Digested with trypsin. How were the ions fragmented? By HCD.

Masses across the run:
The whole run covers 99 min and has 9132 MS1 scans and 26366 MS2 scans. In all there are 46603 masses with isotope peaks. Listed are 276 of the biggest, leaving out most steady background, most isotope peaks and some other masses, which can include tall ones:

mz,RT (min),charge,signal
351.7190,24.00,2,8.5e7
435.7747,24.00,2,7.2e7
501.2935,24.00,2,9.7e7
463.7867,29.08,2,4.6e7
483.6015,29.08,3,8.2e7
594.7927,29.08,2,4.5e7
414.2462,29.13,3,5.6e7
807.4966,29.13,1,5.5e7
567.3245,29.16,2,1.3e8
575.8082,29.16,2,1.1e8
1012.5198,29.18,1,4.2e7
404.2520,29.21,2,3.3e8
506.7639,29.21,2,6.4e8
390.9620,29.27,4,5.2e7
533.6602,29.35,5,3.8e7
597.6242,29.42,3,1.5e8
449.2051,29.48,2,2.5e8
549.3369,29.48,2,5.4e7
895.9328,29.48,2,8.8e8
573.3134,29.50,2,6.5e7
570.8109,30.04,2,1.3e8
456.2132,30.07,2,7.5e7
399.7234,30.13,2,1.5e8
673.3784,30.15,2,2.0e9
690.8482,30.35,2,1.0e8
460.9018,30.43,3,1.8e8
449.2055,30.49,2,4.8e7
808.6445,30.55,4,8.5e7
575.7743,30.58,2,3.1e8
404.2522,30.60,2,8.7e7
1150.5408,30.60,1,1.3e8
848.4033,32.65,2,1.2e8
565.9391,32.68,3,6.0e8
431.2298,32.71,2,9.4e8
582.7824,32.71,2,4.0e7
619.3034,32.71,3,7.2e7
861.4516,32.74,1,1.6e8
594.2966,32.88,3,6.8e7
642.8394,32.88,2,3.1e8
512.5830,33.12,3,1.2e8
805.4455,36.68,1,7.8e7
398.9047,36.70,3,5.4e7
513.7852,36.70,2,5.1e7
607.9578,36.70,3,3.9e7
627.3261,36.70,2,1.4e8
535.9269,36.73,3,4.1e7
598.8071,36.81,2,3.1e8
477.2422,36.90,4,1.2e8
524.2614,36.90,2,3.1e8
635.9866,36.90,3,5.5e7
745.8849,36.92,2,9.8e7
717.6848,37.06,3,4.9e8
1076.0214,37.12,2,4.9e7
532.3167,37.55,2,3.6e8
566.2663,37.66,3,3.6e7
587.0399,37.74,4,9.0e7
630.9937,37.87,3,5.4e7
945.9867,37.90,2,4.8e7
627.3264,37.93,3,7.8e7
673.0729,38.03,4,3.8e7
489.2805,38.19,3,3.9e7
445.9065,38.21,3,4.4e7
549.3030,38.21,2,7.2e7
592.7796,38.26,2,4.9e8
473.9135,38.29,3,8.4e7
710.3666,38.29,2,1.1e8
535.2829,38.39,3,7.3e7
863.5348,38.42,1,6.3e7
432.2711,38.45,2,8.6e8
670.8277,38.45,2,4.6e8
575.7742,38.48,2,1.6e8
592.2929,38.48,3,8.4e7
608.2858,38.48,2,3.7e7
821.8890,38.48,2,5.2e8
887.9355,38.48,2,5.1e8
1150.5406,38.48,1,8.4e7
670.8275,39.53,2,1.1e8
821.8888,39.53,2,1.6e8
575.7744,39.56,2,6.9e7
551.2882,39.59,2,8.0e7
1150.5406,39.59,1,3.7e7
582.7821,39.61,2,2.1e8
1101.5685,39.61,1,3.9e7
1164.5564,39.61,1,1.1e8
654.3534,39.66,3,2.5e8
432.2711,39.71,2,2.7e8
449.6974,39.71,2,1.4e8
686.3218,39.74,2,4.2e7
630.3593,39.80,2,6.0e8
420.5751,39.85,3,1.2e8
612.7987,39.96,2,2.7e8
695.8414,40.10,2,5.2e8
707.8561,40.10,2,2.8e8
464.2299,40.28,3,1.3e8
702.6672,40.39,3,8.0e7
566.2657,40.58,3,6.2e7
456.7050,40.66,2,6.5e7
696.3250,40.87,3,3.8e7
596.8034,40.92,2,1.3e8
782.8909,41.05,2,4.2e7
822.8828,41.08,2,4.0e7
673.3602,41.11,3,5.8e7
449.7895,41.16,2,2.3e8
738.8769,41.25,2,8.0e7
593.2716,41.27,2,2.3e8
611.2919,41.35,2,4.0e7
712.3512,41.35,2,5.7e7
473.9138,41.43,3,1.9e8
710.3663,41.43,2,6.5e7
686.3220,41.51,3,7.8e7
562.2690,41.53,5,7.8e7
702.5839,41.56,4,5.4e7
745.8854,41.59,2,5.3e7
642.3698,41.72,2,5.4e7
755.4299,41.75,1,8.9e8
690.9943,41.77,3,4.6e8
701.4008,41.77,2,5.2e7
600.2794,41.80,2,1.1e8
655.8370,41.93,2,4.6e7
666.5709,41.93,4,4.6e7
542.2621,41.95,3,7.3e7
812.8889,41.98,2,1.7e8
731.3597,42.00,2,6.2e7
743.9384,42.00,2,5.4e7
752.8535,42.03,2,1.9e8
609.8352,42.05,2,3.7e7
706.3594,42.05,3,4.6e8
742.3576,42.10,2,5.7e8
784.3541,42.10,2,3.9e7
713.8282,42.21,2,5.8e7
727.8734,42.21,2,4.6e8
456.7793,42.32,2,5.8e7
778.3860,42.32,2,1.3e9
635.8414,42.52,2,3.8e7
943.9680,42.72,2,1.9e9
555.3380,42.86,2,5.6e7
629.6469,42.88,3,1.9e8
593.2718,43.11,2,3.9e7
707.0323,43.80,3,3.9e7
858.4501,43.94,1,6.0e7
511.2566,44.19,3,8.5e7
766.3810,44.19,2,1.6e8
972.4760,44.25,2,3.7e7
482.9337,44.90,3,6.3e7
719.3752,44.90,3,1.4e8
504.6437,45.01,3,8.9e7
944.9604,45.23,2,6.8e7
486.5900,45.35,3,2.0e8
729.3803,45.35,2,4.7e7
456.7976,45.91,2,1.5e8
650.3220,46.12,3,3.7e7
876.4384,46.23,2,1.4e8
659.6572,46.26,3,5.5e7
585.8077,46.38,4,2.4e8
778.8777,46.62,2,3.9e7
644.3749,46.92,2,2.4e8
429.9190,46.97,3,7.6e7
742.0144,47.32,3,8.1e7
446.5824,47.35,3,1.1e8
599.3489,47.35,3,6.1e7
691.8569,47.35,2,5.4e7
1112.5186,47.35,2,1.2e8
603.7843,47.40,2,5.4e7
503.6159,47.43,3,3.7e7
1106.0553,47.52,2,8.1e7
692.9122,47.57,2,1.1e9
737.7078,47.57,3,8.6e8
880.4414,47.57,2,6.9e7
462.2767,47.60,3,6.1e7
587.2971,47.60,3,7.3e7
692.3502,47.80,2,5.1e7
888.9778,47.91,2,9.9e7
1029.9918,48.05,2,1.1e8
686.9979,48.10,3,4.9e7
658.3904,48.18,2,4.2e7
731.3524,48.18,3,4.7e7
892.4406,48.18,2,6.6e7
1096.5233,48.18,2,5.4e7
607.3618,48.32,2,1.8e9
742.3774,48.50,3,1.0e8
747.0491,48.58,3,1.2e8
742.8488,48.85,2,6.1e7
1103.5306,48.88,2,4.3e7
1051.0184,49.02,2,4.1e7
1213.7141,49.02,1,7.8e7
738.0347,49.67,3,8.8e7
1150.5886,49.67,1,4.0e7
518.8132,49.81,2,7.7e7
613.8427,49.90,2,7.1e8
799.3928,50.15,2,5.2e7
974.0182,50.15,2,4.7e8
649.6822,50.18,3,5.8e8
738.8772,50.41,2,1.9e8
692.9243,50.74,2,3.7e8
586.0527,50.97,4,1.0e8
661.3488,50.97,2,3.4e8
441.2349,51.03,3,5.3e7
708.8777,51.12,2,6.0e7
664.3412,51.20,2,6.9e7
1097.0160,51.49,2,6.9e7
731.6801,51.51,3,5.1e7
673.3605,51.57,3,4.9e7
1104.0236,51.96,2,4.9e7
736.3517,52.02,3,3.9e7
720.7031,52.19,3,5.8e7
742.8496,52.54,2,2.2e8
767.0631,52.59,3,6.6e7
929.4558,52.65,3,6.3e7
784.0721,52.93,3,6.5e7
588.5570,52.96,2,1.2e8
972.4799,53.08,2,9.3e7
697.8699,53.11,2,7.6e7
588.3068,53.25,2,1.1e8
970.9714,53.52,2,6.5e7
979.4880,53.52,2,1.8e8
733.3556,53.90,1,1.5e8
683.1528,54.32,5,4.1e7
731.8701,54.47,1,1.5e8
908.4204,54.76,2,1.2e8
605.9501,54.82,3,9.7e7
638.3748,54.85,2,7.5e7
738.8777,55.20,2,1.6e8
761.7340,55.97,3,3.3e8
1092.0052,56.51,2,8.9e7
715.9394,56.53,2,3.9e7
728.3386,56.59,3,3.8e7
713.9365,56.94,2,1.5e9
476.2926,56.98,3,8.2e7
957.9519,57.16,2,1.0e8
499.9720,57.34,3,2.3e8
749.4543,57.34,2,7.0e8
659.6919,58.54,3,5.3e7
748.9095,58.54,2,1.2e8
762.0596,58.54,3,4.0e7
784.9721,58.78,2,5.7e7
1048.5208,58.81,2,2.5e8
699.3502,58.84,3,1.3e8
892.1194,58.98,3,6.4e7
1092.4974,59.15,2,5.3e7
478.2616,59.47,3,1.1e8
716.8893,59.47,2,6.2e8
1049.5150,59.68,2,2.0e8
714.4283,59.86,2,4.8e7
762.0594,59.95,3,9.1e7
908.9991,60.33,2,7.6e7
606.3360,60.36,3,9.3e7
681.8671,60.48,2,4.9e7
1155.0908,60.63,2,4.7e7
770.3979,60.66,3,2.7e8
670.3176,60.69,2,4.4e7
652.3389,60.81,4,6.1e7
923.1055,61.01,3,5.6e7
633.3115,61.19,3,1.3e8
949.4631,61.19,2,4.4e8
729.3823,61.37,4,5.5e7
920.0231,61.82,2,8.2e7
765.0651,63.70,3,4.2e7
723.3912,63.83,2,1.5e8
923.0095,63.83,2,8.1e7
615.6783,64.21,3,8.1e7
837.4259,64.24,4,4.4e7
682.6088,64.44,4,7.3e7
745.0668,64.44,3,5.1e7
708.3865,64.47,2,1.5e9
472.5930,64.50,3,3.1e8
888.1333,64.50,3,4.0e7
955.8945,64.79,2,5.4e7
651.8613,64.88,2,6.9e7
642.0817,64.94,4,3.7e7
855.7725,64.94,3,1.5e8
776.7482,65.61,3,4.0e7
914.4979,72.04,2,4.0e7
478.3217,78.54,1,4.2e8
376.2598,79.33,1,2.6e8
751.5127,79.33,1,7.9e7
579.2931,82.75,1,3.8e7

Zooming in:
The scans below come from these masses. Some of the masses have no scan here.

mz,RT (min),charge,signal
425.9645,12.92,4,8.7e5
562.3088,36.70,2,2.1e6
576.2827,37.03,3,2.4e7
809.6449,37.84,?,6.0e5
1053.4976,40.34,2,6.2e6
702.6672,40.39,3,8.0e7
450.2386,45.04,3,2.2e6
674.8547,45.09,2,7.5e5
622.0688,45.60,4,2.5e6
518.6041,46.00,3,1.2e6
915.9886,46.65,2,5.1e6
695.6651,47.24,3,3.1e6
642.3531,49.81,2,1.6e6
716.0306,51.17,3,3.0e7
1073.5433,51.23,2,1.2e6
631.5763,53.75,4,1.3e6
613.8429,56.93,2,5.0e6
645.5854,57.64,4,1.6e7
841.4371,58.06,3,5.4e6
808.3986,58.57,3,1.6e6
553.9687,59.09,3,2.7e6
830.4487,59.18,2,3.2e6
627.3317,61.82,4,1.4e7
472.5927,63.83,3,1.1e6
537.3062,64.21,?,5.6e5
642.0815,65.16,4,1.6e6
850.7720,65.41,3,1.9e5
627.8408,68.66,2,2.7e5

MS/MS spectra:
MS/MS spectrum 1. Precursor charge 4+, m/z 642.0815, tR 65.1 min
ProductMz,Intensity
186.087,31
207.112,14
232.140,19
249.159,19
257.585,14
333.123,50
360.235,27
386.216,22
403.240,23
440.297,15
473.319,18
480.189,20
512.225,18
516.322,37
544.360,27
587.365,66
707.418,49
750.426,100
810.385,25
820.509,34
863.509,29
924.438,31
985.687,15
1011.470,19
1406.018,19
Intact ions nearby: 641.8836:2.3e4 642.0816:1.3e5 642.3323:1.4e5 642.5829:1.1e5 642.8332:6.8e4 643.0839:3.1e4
Best hit: NAM(ox)FVPHYNLNANSIIYALK(carb)GR
Probability: 0.20
Runners-up: NAM(ox)FVPHYNLNANSILYALK(carb)GR, 0.20; another sequence or form, 0.60
Fragment assignments for the leading candidate:
232.14: y2
403.24: y3
516.32: y4
587.37: y5
750.43: y6
863.51: y7
186.09: b2
333.12: b3
480.19: b4
386.22: y3-NH3
512.23: internal PHYN

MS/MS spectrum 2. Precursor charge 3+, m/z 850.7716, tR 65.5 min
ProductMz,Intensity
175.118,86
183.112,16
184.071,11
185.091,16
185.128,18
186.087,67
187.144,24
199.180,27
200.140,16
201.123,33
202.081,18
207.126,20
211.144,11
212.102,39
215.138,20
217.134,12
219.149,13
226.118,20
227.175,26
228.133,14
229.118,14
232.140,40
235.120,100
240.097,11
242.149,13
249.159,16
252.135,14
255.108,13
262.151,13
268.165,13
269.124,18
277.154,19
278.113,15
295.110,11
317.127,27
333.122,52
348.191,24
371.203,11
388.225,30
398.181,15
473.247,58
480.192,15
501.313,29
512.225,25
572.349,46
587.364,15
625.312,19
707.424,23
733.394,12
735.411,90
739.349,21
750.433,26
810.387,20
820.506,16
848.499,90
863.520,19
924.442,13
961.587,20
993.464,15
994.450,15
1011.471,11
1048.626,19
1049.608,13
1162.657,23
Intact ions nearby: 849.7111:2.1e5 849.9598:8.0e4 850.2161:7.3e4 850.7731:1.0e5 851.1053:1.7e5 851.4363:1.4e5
Best hit: NAM(ox)FVPHYNLNANSIIYALK(fo)GR
Probability: 0.45
Runners-up: NAM(ox)FVPHYNLNANSILYALK(fo)GR, 0.45
Fragment assignments for the leading candidate:
175.12: y1
232.14: y2
388.23: y3
501.31: y4
572.35: y5
735.41: y6
848.50: y7
961.59: y8
1162.66: y10
186.09: b2
333.12: b3
480.19: b4
371.20: y3-NH3
269.12: b3-CH4SO
398.18: b7-H2O++
348.19: internal IYA
512.23: internal PHYN
625.31: internal PHYNL
739.35: internal PHYNLN

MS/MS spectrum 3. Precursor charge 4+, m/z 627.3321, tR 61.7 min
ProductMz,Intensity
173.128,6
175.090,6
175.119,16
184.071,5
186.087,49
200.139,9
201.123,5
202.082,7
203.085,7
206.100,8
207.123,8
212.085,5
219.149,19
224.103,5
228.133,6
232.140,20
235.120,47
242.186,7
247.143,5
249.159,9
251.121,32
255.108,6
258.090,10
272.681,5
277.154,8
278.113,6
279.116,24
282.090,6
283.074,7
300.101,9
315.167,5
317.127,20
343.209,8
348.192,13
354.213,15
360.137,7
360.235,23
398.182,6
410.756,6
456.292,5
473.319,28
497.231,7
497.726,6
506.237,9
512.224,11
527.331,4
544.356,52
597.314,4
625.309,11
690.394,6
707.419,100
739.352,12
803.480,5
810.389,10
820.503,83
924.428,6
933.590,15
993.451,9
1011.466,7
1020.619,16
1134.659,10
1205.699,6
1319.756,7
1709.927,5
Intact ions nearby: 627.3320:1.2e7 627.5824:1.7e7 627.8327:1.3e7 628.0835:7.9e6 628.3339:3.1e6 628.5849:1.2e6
Best hit: NAMFVPHYNLNANSIIYALKGR
Probability: 0.50
Runners-up: NAMFVPHYNLNANSILYALKGR, 0.50
Fragment assignments for the leading candidate:
175.12: y1
232.14: y2
360.24: y3
473.32: y4
544.36: y5
272.68: y5++
707.42: y6
354.21: y6++
820.50: y7
410.76: y7++
933.59: y8
1020.62: y9
1134.66: y10
1205.70: y11
1709.93: y15
186.09: b2
317.13: b3
343.21: y3-NH3
456.29: y4-NH3
527.33: y5-NH3
690.39: y6-NH3
803.48: y7-NH3
300.10: b3-NH3
173.13: internal SI-CO
175.09: internal AM-CO
184.07: internal NS-H2O
200.14: internal NL-CO
201.12: internal SI
202.08: internal NS
203.09: internal AM
207.12: internal PH-CO
219.15: internal FV-CO
228.13: internal NL
235.12: internal PH
242.19: internal LK
247.14: internal FV
249.16: internal IY-CO
251.12: internal MF-CO
277.15: internal IY
278.11: internal YN
279.12: internal MF
315.17: internal NSI
348.19: internal IYA
398.18: internal PHY
512.22: internal PHYN
625.31: internal PHYNL
739.35: internal PHYNLN

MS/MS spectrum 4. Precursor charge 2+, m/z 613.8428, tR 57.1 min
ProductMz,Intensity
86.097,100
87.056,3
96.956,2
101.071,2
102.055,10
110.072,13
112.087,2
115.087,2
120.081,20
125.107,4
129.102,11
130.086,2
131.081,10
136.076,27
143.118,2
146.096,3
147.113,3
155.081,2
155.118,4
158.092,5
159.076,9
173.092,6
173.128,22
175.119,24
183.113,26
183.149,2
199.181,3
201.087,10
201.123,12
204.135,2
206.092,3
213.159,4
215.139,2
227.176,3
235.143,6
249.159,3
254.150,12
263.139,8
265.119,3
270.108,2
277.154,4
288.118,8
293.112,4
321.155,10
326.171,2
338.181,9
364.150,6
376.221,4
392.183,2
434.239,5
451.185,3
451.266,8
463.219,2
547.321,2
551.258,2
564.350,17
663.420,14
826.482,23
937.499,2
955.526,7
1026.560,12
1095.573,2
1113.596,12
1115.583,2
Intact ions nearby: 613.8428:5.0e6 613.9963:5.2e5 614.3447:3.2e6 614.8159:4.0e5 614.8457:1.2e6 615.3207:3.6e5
Best hit: LSAEYVLLYR
Probability: 0.99
Fragment assignments:
175.12: y1
338.18: y2
451.27: y3
564.35: y4
663.42: y5
826.48: y6
955.53: y7
1026.56: y8
1113.60: y9
201.12: b2
158.09: y1-NH3
321.16: y2-NH3
434.24: y3-NH3
547.32: y4-NH3
183.11: b2-H2O
254.15: b3-H2O
173.13: a2
131.08: internal SA-CO
159.08: internal SA
173.09: internal AE-CO
199.18: internal LL-CO
201.09: internal AE
213.16: internal VL
227.18: internal LL
235.14: internal YV-CO
249.16: internal LY-CO
263.14: internal YV
265.12: internal EY-CO
270.11: internal SAE-H2O
277.15: internal LY
288.12: internal SAE
293.11: internal EY
364.15: internal AEY
376.22: internal YVL
392.18: internal EYV
451.19: internal SAEY
463.22: internal AEYV
86.10: imm. L/I
102.06: imm. E
112.09: imm. R-NH3
136.08: imm. Y

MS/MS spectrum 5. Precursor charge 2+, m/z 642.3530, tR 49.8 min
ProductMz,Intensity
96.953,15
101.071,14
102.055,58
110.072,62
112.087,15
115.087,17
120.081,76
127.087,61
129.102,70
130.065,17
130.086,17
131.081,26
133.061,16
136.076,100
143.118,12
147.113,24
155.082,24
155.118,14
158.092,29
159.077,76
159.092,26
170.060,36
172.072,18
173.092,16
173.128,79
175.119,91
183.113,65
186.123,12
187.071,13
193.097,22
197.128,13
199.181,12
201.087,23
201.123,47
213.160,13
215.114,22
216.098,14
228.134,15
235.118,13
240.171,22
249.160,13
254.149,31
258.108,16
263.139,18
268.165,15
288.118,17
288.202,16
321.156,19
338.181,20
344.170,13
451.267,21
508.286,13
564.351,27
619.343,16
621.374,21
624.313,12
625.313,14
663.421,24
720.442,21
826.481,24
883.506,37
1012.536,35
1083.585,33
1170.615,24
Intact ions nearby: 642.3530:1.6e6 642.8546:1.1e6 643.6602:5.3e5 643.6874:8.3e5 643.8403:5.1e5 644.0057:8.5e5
Compared with scan 4, the neutral mass is about 57.02 Da heavier. The peaks in common include that scan's b2, y1, y2, y3, y4, y5 and y6. Moved by the same mass: that scan's y8 to 1083.59, y9 to 1170.62.
Best hit: LSAE(cam)YVLLYR
Probability: 0.60
Runners-up: another sequence or form, 0.40
Fragment assignments:
175.12: y1
338.18: y2
451.27: y3
564.35: y4
663.42: y5
826.48: y6
1083.59: y8
1170.62: y9
201.12: b2
158.09: y1-NH3
321.16: y2-NH3
183.11: b2-H2O
254.15: b3-H2O
173.13: a2
112.09: imm. R-NH3
136.08: imm. Y

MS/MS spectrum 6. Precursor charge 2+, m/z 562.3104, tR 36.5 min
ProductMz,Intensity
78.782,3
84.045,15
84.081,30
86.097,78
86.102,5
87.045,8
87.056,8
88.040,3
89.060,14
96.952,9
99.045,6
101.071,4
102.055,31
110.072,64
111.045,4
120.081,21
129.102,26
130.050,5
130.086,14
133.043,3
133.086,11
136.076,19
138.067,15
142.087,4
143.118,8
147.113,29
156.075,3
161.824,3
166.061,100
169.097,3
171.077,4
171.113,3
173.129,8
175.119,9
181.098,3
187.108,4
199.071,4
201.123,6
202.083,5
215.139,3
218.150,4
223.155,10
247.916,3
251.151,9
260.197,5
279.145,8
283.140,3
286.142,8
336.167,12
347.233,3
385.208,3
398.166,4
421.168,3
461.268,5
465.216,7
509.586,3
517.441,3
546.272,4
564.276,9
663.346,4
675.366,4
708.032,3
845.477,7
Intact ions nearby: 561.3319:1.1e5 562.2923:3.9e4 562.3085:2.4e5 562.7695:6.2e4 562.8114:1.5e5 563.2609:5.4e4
Best hit: (fo)-HIGIDVNSIK
Probability: 0.90
Fragment assignments:
147.11: y1
260.20: y2
347.23: y3
461.27: y4
675.37: y6
845.48: y8
166.06: b1
279.15: b2
336.17: b3
564.28: b5
663.35: b6
129.10: y1-H2O
130.09: y1-NH3
546.27: b5-H2O
138.07: a1
251.15: a2
143.12: internal IG-CO
171.11: internal IG
173.13: internal SI-CO
201.12: internal SI
202.08: internal NS
286.14: internal GID
385.21: internal GIDV
84.08: imm. K-NH3
86.10: imm. L/I
87.06: imm. N
88.04: imm. D
110.07: imm. H

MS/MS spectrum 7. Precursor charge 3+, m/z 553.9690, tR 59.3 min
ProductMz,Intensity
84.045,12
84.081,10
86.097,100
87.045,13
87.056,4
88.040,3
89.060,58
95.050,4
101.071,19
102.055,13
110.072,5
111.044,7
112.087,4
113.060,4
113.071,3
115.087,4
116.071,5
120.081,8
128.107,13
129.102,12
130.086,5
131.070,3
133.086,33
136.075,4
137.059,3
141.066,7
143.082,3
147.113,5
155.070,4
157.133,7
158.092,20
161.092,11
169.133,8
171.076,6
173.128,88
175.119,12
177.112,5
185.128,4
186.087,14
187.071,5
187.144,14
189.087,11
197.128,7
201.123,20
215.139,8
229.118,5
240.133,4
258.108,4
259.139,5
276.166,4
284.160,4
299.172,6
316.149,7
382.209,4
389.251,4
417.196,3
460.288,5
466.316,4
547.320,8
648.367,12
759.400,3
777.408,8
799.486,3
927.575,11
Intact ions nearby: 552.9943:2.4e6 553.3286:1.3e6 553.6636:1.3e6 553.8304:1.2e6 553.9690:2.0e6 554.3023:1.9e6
Best hit: NAITIGEALETSALTR
Probability: 0.99
Fragment assignments:
175.12: y1
276.17: y2
389.25: y3
460.29: y4
547.32: y5
648.37: y6
777.41: y7
186.09: b2
299.17: b3
259.14: y2-NH3
759.40: y7-H2O
382.21: b4-H2O
87.06: a1
158.09: a2
258.11: internal GEA
84.05: imm. E-H2O
86.10: imm. L/I
102.06: imm. E
112.09: imm. R-NH3

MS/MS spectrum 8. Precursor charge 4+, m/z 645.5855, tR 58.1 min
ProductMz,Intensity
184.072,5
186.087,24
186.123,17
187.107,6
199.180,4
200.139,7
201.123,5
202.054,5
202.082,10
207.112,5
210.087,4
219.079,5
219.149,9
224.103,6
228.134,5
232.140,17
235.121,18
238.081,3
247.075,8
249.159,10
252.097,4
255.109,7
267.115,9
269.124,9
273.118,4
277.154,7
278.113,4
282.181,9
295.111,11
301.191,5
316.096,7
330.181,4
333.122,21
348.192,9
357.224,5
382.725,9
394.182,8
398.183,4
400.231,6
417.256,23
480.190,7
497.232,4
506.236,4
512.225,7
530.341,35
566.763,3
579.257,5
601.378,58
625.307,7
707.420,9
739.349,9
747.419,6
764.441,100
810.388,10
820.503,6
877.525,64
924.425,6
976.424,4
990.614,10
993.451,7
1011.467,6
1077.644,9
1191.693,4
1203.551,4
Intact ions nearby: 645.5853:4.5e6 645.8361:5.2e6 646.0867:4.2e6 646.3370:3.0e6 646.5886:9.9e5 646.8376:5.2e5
Best hit: NAM(ox)FVPHYNLNANSIIYALK(cam)GR
Probability: 0.35
Runners-up: NAM(ox)FVPHYNLNANSILYALK(cam)GR, 0.35; another sequence or form, 0.30
Fragment assignments for the leading candidate:
232.14: y2
417.26: y3
530.34: y4
601.38: y5
301.19: y5++
764.44: y6
382.73: y6++
877.53: y7
990.61: y8
1077.64: y9
1191.69: y10
186.09: b2
333.12: b3
480.19: b4
579.26: b5
1203.55: b10
400.23: y3-NH3
747.42: y6-NH3
269.12: b3-CH4SO
316.10: b3-NH3
398.18: b7-H2O++
184.07: internal NS-H2O
200.14: internal NL-CO
201.12: internal SI
202.08: internal NS
219.08: internal AM(ox)
228.13: internal NL
249.16: internal IY-CO
255.11: internal ANS-H2O
267.12: internal M(ox)F-CO
273.12: internal ANS
277.15: internal IY
278.11: internal YN
295.11: internal M(ox)F
348.19: internal IYA
394.18: internal M(ox)FV
512.23: internal PHYN
625.31: internal PHYNL
739.35: internal PHYNLN

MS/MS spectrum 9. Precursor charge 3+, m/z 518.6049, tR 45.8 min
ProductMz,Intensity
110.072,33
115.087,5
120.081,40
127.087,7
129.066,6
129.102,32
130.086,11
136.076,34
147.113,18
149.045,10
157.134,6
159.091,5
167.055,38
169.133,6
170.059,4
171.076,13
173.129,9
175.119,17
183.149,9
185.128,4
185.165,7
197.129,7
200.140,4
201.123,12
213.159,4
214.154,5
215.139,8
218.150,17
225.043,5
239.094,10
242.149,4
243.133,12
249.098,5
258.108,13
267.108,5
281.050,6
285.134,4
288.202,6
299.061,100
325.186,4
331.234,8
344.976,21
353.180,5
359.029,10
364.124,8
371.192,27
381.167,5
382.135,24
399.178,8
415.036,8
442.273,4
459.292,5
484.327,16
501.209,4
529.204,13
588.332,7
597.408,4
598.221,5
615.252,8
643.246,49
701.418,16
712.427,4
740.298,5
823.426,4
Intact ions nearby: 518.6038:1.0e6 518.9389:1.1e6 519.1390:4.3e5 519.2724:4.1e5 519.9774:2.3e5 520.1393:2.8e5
Best hit: DEHFNPLLEQIAK
Probability: 0.99
Fragment assignments:
147.11: y1
218.15: y2
331.23: y3
459.29: y4
588.33: y5
701.42: y6
382.14: b3
529.20: b4
643.25: b5
740.30: b6
129.10: y1-H2O
130.09: y1-NH3
200.14: y2-H2O
201.12: y2-NH3
364.12: b3-H2O
501.21: a4
615.25: a5
325.19: internal NPL
353.18: internal LEQ-H2O
371.19: internal LEQ
399.18: internal HFN
110.07: imm. H
120.08: imm. F

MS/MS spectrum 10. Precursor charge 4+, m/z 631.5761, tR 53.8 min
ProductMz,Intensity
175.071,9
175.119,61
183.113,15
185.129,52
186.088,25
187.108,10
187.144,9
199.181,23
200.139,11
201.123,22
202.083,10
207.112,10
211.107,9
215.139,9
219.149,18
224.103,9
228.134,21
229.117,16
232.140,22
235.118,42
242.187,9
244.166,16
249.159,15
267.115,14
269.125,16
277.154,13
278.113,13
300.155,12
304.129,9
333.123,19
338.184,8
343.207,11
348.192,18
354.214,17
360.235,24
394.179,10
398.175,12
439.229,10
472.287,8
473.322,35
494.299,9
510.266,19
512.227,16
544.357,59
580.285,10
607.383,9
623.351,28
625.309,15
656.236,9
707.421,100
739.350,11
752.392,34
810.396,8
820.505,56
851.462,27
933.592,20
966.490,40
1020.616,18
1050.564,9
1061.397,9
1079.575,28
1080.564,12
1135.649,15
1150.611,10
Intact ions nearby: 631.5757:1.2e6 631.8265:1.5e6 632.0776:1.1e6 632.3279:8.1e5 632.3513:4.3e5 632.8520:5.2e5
Best hit: NAM(ox)FVPHYNLNAN(deam)SIIYALKGR
Probability: 0.45
Runners-up: NAM(ox)FVPHYNLNAN(deam)SILYALKGR, 0.45
Fragment assignments for the leading candidate:
175.12: y1
232.14: y2
360.24: y3
473.32: y4
544.36: y5
707.42: y6
354.21: y6++
820.51: y7
933.59: y8
1020.62: y9
1135.65: y10
186.09: b2
333.12: b3
343.21: y3-NH3
269.13: b3-CH4SO
348.19: internal IYA
394.18: internal M(ox)FV
512.23: internal PHYN
625.31: internal PHYNL
739.35: internal PHYNLN

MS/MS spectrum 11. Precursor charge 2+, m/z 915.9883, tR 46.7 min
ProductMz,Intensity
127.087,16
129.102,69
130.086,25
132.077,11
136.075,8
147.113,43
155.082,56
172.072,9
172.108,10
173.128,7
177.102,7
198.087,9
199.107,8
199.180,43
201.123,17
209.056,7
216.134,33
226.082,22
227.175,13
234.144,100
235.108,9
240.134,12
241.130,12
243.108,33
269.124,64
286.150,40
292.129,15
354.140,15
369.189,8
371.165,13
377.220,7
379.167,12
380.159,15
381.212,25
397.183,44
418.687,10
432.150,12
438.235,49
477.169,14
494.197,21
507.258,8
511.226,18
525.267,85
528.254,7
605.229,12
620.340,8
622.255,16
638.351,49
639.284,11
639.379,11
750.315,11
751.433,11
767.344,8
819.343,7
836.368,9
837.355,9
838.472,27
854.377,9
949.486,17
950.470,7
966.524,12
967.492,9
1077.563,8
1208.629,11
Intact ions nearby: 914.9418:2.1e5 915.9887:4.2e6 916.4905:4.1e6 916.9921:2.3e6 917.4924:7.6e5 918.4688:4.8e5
Best hit: LLPGNQNQQSILSGFSK
Probability: 0.99
Fragment assignments:
147.11: y1
234.14: y2
381.21: y3
438.24: y4
525.27: y5
638.35: y6
751.43: y7
838.47: y8
966.52: y9
1208.63: y11
227.18: b2
129.10: y1-H2O
130.09: y1-NH3
216.13: y2-H2O
507.26: y5-H2O
620.34: y6-H2O
1077.56: y10-NH3
199.18: a2
127.09: internal PG-CO
155.08: internal PG
172.07: internal GN
173.13: internal SI-CO
201.12: internal SI
235.11: internal FS
243.11: internal NQ
269.12: internal PGN
292.13: internal SGF
371.17: internal QNQ
397.18: internal PGNQ
511.23: internal PGNQN
639.28: internal PGNQNQ

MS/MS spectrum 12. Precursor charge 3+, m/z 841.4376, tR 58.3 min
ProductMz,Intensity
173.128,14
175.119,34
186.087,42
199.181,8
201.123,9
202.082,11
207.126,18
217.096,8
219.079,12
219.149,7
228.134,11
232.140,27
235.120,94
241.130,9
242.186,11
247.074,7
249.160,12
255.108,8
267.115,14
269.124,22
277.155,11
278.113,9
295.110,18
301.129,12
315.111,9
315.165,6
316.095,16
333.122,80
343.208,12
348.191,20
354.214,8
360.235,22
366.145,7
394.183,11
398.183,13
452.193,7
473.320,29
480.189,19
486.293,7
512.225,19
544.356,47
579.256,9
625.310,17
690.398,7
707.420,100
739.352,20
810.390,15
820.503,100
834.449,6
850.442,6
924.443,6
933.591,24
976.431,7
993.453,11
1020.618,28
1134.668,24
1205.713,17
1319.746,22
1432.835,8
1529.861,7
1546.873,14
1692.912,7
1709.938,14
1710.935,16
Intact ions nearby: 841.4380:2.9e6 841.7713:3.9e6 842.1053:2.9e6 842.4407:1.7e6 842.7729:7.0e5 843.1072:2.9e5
Best hit: NAM(ox)FVPHYNLNANSIIYALKGR
Probability: 0.50
Runners-up: NAM(ox)FVPHYNLNANSILYALKGR, 0.50
Fragment assignments for the leading candidate:
175.12: y1
232.14: y2
360.24: y3
473.32: y4
544.36: y5
707.42: y6
354.21: y6++
820.50: y7
933.59: y8
1020.62: y9
1134.67: y10
1205.71: y11
1319.75: y12
1432.84: y13
1546.87: y14
1709.94: y15
186.09: b2
333.12: b3
480.19: b4
579.26: b5
976.43: b8
343.21: y3-NH3
690.40: y6-NH3
1692.91: y15-NH3
269.12: b3-CH4SO
315.11: b3-H2O
316.10: b3-NH3
398.18: b7-H2O++
452.19: a4
173.13: internal SI-CO
201.12: internal SI
202.08: internal NS
207.13: internal PH-CO
219.08: internal AM(ox)
228.13: internal NL
235.12: internal PH
242.19: internal LK
249.16: internal IY-CO
267.12: internal M(ox)F-CO
277.16: internal IY
278.11: internal YN
295.11: internal M(ox)F
301.13: internal HY
315.17: internal NSI
348.19: internal IYA
366.15: internal AM(ox)F
512.23: internal PHYN
625.31: internal PHYNL
739.35: internal PHYNLN
1710.94: y15 M+1

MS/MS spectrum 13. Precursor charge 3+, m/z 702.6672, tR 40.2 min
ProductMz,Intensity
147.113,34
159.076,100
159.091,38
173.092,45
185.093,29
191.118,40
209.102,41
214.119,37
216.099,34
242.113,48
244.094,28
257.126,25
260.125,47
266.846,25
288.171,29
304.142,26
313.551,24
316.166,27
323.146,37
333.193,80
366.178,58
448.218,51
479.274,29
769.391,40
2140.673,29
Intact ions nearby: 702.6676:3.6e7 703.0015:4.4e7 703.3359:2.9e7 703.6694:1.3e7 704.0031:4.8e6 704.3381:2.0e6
Best hit: SATGTTNETAAFANAHIDWK
Probability: 0.90
Fragment assignments:
147.11: y1
333.19: y2
448.22: y3
769.39: y6
159.08: b2
260.13: b3
316.17: y2-NH3
216.10: y3-NH3++
242.11: b3-H2O
173.09: internal AT
209.10: internal AH
244.09: internal NE
257.13: internal ANA
323.15: internal NAH
366.18: internal HID
159.09: imm. W

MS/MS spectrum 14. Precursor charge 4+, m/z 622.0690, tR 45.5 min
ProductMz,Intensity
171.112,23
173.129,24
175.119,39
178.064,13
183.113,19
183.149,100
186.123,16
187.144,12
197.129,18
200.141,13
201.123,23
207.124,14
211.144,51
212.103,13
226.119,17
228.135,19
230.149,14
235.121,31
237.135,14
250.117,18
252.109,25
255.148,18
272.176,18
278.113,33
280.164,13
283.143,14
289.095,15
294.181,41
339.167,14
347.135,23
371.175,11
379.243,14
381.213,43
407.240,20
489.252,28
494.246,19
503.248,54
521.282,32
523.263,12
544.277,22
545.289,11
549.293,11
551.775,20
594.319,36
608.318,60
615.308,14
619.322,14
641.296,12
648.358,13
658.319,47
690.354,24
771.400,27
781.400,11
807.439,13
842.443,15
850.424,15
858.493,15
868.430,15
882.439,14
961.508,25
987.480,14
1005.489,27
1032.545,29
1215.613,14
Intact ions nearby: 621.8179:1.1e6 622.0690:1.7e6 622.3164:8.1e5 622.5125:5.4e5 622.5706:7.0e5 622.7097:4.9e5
Best hit: no confident match

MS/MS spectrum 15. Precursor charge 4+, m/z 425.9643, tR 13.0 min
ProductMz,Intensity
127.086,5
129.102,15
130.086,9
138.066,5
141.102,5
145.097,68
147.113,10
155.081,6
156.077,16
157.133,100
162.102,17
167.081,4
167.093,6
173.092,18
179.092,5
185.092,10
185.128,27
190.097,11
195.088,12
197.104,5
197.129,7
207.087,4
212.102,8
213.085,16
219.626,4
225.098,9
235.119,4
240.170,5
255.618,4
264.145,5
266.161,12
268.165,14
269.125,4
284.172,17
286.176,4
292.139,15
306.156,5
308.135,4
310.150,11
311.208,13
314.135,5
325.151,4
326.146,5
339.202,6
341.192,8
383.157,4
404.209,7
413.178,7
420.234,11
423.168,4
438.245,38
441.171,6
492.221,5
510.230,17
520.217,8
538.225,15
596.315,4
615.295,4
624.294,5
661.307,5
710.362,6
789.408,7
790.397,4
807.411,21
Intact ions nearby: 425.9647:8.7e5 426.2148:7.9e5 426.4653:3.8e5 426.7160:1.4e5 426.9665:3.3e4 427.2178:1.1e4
Best hit: ALTAPDTSHPNGTPGHK
Probability: 0.99
Fragment assignments:
147.11: y1
284.17: y2
341.19: y3
438.25: y4
219.63: y4++
596.32: y6
710.36: y7
807.41: y8
404.21: y8++
624.29: y12++
185.13: b2
286.18: b3
129.10: y1-H2O
130.09: y1-NH3
266.16: y2-H2O
420.23: y4-H2O
268.17: b3-H2O
339.20: b4-H2O
157.13: a2
127.09: internal PG-CO
145.10: internal TA-CO
155.08: internal PG
167.09: internal GH-CO
173.09: internal TA
185.09: internal PD-CO
195.09: internal GH
197.10: internal SH-CO
207.09: internal SH-H2O
212.10: internal PN
213.09: internal PD
225.10: internal SH
235.12: internal HP
269.13: internal PNG
292.14: internal PGH
308.14: internal TSH-H2O
314.14: internal PDT
326.15: internal TSH
441.17: internal DTSH
538.23: internal PDTSH

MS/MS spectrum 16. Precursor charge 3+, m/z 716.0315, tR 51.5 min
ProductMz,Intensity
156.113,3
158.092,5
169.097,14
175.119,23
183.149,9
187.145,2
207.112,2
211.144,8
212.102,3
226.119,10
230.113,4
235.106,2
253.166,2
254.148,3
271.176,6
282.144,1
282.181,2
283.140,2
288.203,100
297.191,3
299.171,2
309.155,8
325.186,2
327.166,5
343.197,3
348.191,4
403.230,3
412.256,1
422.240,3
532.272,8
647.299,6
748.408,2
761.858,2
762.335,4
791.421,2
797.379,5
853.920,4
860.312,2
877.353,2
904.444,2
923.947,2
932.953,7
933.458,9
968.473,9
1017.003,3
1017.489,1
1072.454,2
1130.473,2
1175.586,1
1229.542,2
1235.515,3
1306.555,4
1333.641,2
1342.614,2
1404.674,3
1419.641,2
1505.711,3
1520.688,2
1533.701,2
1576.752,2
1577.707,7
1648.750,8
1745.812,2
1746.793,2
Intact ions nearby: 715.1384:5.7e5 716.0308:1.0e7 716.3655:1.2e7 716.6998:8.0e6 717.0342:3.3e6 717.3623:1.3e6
Best hit: LPAGTIGYLVNRDDEEDLR
Probability: 0.98
Fragment assignments:
175.12: y1
288.20: y2
403.23: y3
532.27: y4
797.38: y13++
853.92: y14++
904.44: y15++
932.95: y16++
968.47: y17++
1017.00: y18++
211.14: b2
282.18: b3
158.09: y1-NH3
271.18: y2-NH3
923.95: y16-H2O++
422.24: b5-H2O
183.15: a2
169.10: internal PA
212.10: internal AGT-H2O
226.12: internal PAG
230.11: internal AGT
327.17: internal PAGT
343.20: internal AGTI
933.46: y16++ M+1

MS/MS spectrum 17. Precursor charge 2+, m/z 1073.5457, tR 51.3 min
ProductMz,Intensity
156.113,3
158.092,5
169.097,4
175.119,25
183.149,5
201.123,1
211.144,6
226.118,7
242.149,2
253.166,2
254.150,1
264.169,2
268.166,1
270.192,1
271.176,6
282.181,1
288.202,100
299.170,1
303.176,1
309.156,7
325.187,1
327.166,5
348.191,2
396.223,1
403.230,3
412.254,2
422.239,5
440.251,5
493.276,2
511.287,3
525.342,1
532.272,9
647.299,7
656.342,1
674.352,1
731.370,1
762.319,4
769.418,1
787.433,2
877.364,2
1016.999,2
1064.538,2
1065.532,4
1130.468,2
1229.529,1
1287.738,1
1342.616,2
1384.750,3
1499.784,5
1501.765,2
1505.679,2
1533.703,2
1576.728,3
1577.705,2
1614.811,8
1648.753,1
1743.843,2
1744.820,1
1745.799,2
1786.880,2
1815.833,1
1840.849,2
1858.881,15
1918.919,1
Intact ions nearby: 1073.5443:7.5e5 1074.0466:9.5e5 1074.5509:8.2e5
Same neutral mass as scan 16, at another charge and at about the same time. The peaks in common include scan 16's b2, b3, y1, y2, y3, y4 and y18++.
Best hit: LPAGTIGYLVNRDDEEDLR
Probability: 0.65
Runners-up: LPAGTIGYLVNRDEDEDLR, 0.20
Fragment assignments for the leading candidate:
175.12: y1
288.20: y2
403.23: y3
532.27: y4
1017.00: y18++
211.14: b2
282.18: b3
440.25: b5
1614.81: b15
1743.84: b16
1858.88: b17
158.09: y1-NH3
270.19: y2-H2O
271.18: y2-NH3
1576.73: y13-NH3
1918.92: y17-NH3
264.17: b3-H2O
422.24: b5-H2O
183.15: a2
412.25: a5
1064.54: precursor-H2O++
169.10: internal PA
226.12: internal PAG
327.17: internal PAGT

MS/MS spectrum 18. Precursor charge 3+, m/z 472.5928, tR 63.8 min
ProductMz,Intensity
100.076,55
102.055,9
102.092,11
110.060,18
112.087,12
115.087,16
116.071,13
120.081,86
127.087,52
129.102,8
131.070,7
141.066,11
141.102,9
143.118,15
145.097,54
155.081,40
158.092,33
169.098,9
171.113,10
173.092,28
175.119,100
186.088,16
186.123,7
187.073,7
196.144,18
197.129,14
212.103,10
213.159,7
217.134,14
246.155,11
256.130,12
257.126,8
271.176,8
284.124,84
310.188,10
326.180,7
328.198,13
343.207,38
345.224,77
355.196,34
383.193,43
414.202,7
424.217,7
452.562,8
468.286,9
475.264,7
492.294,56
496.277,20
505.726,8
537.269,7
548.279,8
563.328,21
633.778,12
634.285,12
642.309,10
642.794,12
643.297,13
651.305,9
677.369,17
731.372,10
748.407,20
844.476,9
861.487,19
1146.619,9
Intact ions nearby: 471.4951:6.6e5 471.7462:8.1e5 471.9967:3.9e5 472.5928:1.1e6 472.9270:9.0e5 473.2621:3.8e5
Best hit: ATPADVLANAFGLR
Probability: 0.80
Runners-up: ASPAEVLANAFGLR, 0.10; another sequence or form, 0.10
Fragment assignments for the leading candidate:
175.12: y1
345.22: y3
492.29: y4
563.33: y5
677.37: y6
748.41: y7
861.49: y8
1146.62: y11
173.09: b2
158.09: y1-NH3
271.18: y2-NH3
328.20: y3-NH3
475.26: y4-NH3
731.37: y7-NH3
844.48: y8-NH3
155.08: b2-H2O
537.27: b6-H2O
145.10: a2
141.10: internal PA-CO
143.12: internal GL-CO
169.10: internal PA
171.11: internal GL
186.09: internal AN
187.07: internal AD
213.16: internal VL
257.13: internal ANA
284.12: internal PAD
383.19: internal PADV
496.28: internal PADVL
112.09: imm. R-NH3
120.08: imm. F

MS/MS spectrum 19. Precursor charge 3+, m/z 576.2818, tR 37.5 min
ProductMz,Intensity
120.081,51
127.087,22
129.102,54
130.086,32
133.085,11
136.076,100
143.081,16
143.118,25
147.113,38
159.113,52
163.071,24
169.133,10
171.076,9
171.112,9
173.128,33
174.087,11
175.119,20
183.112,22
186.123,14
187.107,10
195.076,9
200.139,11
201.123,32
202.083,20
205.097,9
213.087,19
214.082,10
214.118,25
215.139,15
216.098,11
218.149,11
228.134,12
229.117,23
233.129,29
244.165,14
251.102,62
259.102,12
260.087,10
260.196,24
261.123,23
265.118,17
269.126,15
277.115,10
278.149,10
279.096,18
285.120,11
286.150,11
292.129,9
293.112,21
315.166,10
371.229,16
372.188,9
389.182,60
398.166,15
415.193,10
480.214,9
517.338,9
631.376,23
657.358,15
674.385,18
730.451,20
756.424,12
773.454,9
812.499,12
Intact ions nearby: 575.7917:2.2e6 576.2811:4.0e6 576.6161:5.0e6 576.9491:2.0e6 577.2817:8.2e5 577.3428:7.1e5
Best hit: IDYETNSMVNK(carb)EIK
Probability: 0.40
Runners-up: another sequence or form, 0.60
Fragment assignments:
147.11: y1
260.20: y2
674.39: y5
773.45: y6
229.12: b2
129.10: y1-H2O
130.09: y1-NH3
371.23: y3-H2O
657.36: y5-NH3
756.42: y6-NH3
201.12: a2
415.19: internal NK(carb)E
136.08: imm. Y

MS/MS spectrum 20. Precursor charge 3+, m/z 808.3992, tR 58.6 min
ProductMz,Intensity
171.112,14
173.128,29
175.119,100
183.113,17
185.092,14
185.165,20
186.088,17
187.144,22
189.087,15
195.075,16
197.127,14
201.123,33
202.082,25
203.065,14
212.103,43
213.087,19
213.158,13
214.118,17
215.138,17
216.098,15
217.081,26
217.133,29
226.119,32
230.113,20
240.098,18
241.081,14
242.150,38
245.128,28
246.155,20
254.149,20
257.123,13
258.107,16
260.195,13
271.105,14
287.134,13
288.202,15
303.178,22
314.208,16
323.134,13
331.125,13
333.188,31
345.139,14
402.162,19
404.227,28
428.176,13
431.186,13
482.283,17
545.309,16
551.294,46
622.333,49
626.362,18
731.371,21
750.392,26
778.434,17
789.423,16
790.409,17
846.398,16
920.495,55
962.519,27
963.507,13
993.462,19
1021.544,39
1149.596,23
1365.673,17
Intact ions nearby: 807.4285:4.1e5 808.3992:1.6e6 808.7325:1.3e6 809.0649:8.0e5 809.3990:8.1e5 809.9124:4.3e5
Best hit: AASNSIDSGAALSEQTLGQAFASAR
Probability: 0.99
Fragment assignments:
175.12: y1
246.16: y2
333.19: y3
404.23: y4
551.29: y5
622.33: y6
750.39: y7
920.50: y9
1021.54: y10
1149.60: y11
1365.67: y13
230.11: b3
431.19: b5
731.37: y14-NH3++
212.10: b3-H2O
216.10: internal SGA
257.12: internal GQA
287.13: internal SGAA
331.13: internal DSGA
345.14: internal SEQ

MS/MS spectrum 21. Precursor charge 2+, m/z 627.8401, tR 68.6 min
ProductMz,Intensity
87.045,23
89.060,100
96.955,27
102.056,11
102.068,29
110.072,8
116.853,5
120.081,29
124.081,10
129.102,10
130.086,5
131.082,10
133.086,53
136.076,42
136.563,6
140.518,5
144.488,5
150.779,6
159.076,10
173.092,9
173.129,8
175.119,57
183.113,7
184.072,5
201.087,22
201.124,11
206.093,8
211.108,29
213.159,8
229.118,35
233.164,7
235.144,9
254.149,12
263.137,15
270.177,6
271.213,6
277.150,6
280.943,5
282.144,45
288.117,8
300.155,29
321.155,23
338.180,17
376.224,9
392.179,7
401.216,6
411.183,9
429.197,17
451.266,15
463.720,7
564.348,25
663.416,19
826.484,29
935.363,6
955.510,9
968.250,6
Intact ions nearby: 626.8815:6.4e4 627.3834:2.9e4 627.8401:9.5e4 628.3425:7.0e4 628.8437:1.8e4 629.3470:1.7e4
Relative to scan 4, the neutral mass is about 27.99 Da heavier. Recurring here: that scan's y1, y2, y3, y4, y5, y6 and y7. Moved by the same mass: that scan's b2 to 229.12.
Best hit: (fo)-LSAEYVLLYR
Probability: 0.90
Fragment assignments:
175.12: y1
338.18: y2
451.27: y3
564.35: y4
663.42: y5
826.48: y6
955.51: y7
229.12: b2
300.16: b3
429.20: b4
321.16: y2-NH3
211.11: b2-H2O
282.14: b3-H2O
411.18: b4-H2O
201.12: a2
131.08: internal SA-CO
159.08: internal SA
173.09: internal AE-CO
201.09: internal AE
213.16: internal VL
235.14: internal YV-CO
263.14: internal YV
288.12: internal SAE
376.22: internal YVL
392.18: internal EYV
102.06: imm. E
136.08: imm. Y

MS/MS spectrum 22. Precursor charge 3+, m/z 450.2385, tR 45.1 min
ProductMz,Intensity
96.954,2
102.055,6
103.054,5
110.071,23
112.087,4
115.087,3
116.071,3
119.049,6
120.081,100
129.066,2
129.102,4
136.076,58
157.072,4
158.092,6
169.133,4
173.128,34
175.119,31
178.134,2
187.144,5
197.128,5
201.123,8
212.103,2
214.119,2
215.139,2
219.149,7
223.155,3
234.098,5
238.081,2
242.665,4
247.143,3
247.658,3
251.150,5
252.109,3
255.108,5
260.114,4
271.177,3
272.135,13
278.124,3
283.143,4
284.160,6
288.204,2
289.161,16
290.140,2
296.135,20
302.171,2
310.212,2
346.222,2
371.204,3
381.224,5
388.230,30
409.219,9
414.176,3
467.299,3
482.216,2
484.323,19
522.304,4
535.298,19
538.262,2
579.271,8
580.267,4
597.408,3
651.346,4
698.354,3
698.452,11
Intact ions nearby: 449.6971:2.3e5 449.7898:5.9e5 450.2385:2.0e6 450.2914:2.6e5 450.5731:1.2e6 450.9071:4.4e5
Best hit: GTHLLEYFVNR
Probability: 0.99
Fragment assignments:
175.12: y1
289.16: y2
388.23: y3
535.30: y4
698.35: y5
296.14: b3
409.22: b4
522.30: b5
651.35: b6
158.09: y1-NH3
272.14: y2-NH3
371.20: y3-NH3
278.12: b3-H2O
381.22: a4
214.12: internal VN
219.15: internal FV-CO
223.16: internal HL-CO
247.14: internal FV
251.15: internal HL
102.06: imm. E
110.07: imm. H
112.09: imm. R-NH3
120.08: imm. F
136.08: imm. Y

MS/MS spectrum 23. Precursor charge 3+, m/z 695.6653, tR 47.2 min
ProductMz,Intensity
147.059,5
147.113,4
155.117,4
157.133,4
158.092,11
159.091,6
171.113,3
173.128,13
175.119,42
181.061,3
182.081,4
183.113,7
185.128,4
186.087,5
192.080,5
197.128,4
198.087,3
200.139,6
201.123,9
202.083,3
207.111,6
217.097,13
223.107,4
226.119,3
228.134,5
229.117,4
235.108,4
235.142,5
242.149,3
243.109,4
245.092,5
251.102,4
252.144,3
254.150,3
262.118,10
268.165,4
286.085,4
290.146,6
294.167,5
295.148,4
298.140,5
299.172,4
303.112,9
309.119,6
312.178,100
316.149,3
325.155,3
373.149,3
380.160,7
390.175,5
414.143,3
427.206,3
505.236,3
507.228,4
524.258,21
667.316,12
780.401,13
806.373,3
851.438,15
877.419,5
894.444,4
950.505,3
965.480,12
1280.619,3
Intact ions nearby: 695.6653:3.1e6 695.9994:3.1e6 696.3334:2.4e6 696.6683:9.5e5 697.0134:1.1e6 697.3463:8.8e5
Best hit: FNQC(cam)QLDTINALE(me)PDHR
Probability: 0.90
Fragment assignments:
175.12: y1
312.18: y2
427.21: y3
524.26: y4
667.32: y5
780.40: y6
851.44: y7
965.48: y8
262.12: b2
390.18: b3
158.09: y1-NH3
294.17: y2-H2O
295.15: y2-NH3
507.23: y4-NH3
325.16: y5-H2O++
245.09: b2-NH3
373.15: b3-NH3
157.13: internal AL-CO
185.13: internal AL
186.09: internal NA
200.14: internal IN-CO
201.12: internal LD-CO
228.13: internal IN
229.12: internal LD
242.15: internal QL
243.11: internal NQ
299.17: internal INA

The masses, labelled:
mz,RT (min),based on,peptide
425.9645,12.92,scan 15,ALTAPDTSHPNGTPGHK
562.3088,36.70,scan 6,(fo)-HIGIDVNSIK
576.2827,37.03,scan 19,IDYETNSMVNK(carb)EIK (only a guess)
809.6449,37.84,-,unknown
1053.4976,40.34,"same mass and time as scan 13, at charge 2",SATGTTNETAAFANAHIDWK
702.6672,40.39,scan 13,SATGTTNETAAFANAHIDWK
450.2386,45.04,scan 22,GTHLLEYFVNR
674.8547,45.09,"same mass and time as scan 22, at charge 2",GTHLLEYFVNR
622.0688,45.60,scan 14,unknown
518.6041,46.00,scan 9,DEHFNPLLEQIAK
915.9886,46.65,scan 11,LLPGNQNQQSILSGFSK
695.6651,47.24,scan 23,FNQC(cam)QLDTINALE(me)PDHR
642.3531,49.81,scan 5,LSAE(cam)YVLLYR (uncertain)
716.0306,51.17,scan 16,LPAGTIGYLVNRDDEEDLR
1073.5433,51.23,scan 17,LPAGTIGYLVNRDDEEDLR (uncertain)
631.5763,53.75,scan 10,NAM(ox)FVPHYNLNAN(deam)SIIYALKGR (I or L uncertain)
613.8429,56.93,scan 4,LSAEYVLLYR
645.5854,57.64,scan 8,NAM(ox)FVPHYNLNANSIIYALK(cam)GR (only a guess)
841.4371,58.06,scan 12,NAM(ox)FVPHYNLNANSIIYALKGR (I or L uncertain)
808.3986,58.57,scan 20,AASNSIDSGAALSEQTLGQAFASAR
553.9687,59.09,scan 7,NAITIGEALETSALTR
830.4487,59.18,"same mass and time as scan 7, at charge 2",NAITIGEALETSALTR
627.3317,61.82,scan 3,NAMFVPHYNLNANSIIYALKGR (I or L uncertain)
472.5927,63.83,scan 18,ATPADVLANAFGLR (uncertain)
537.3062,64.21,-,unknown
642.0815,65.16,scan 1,NAM(ox)FVPHYNLNANSIIYALK(carb)GR (only a guess)
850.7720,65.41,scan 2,NAM(ox)FVPHYNLNANSIIYALK(fo)GR (I or L uncertain)
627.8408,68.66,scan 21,(fo)-LSAEYVLLYR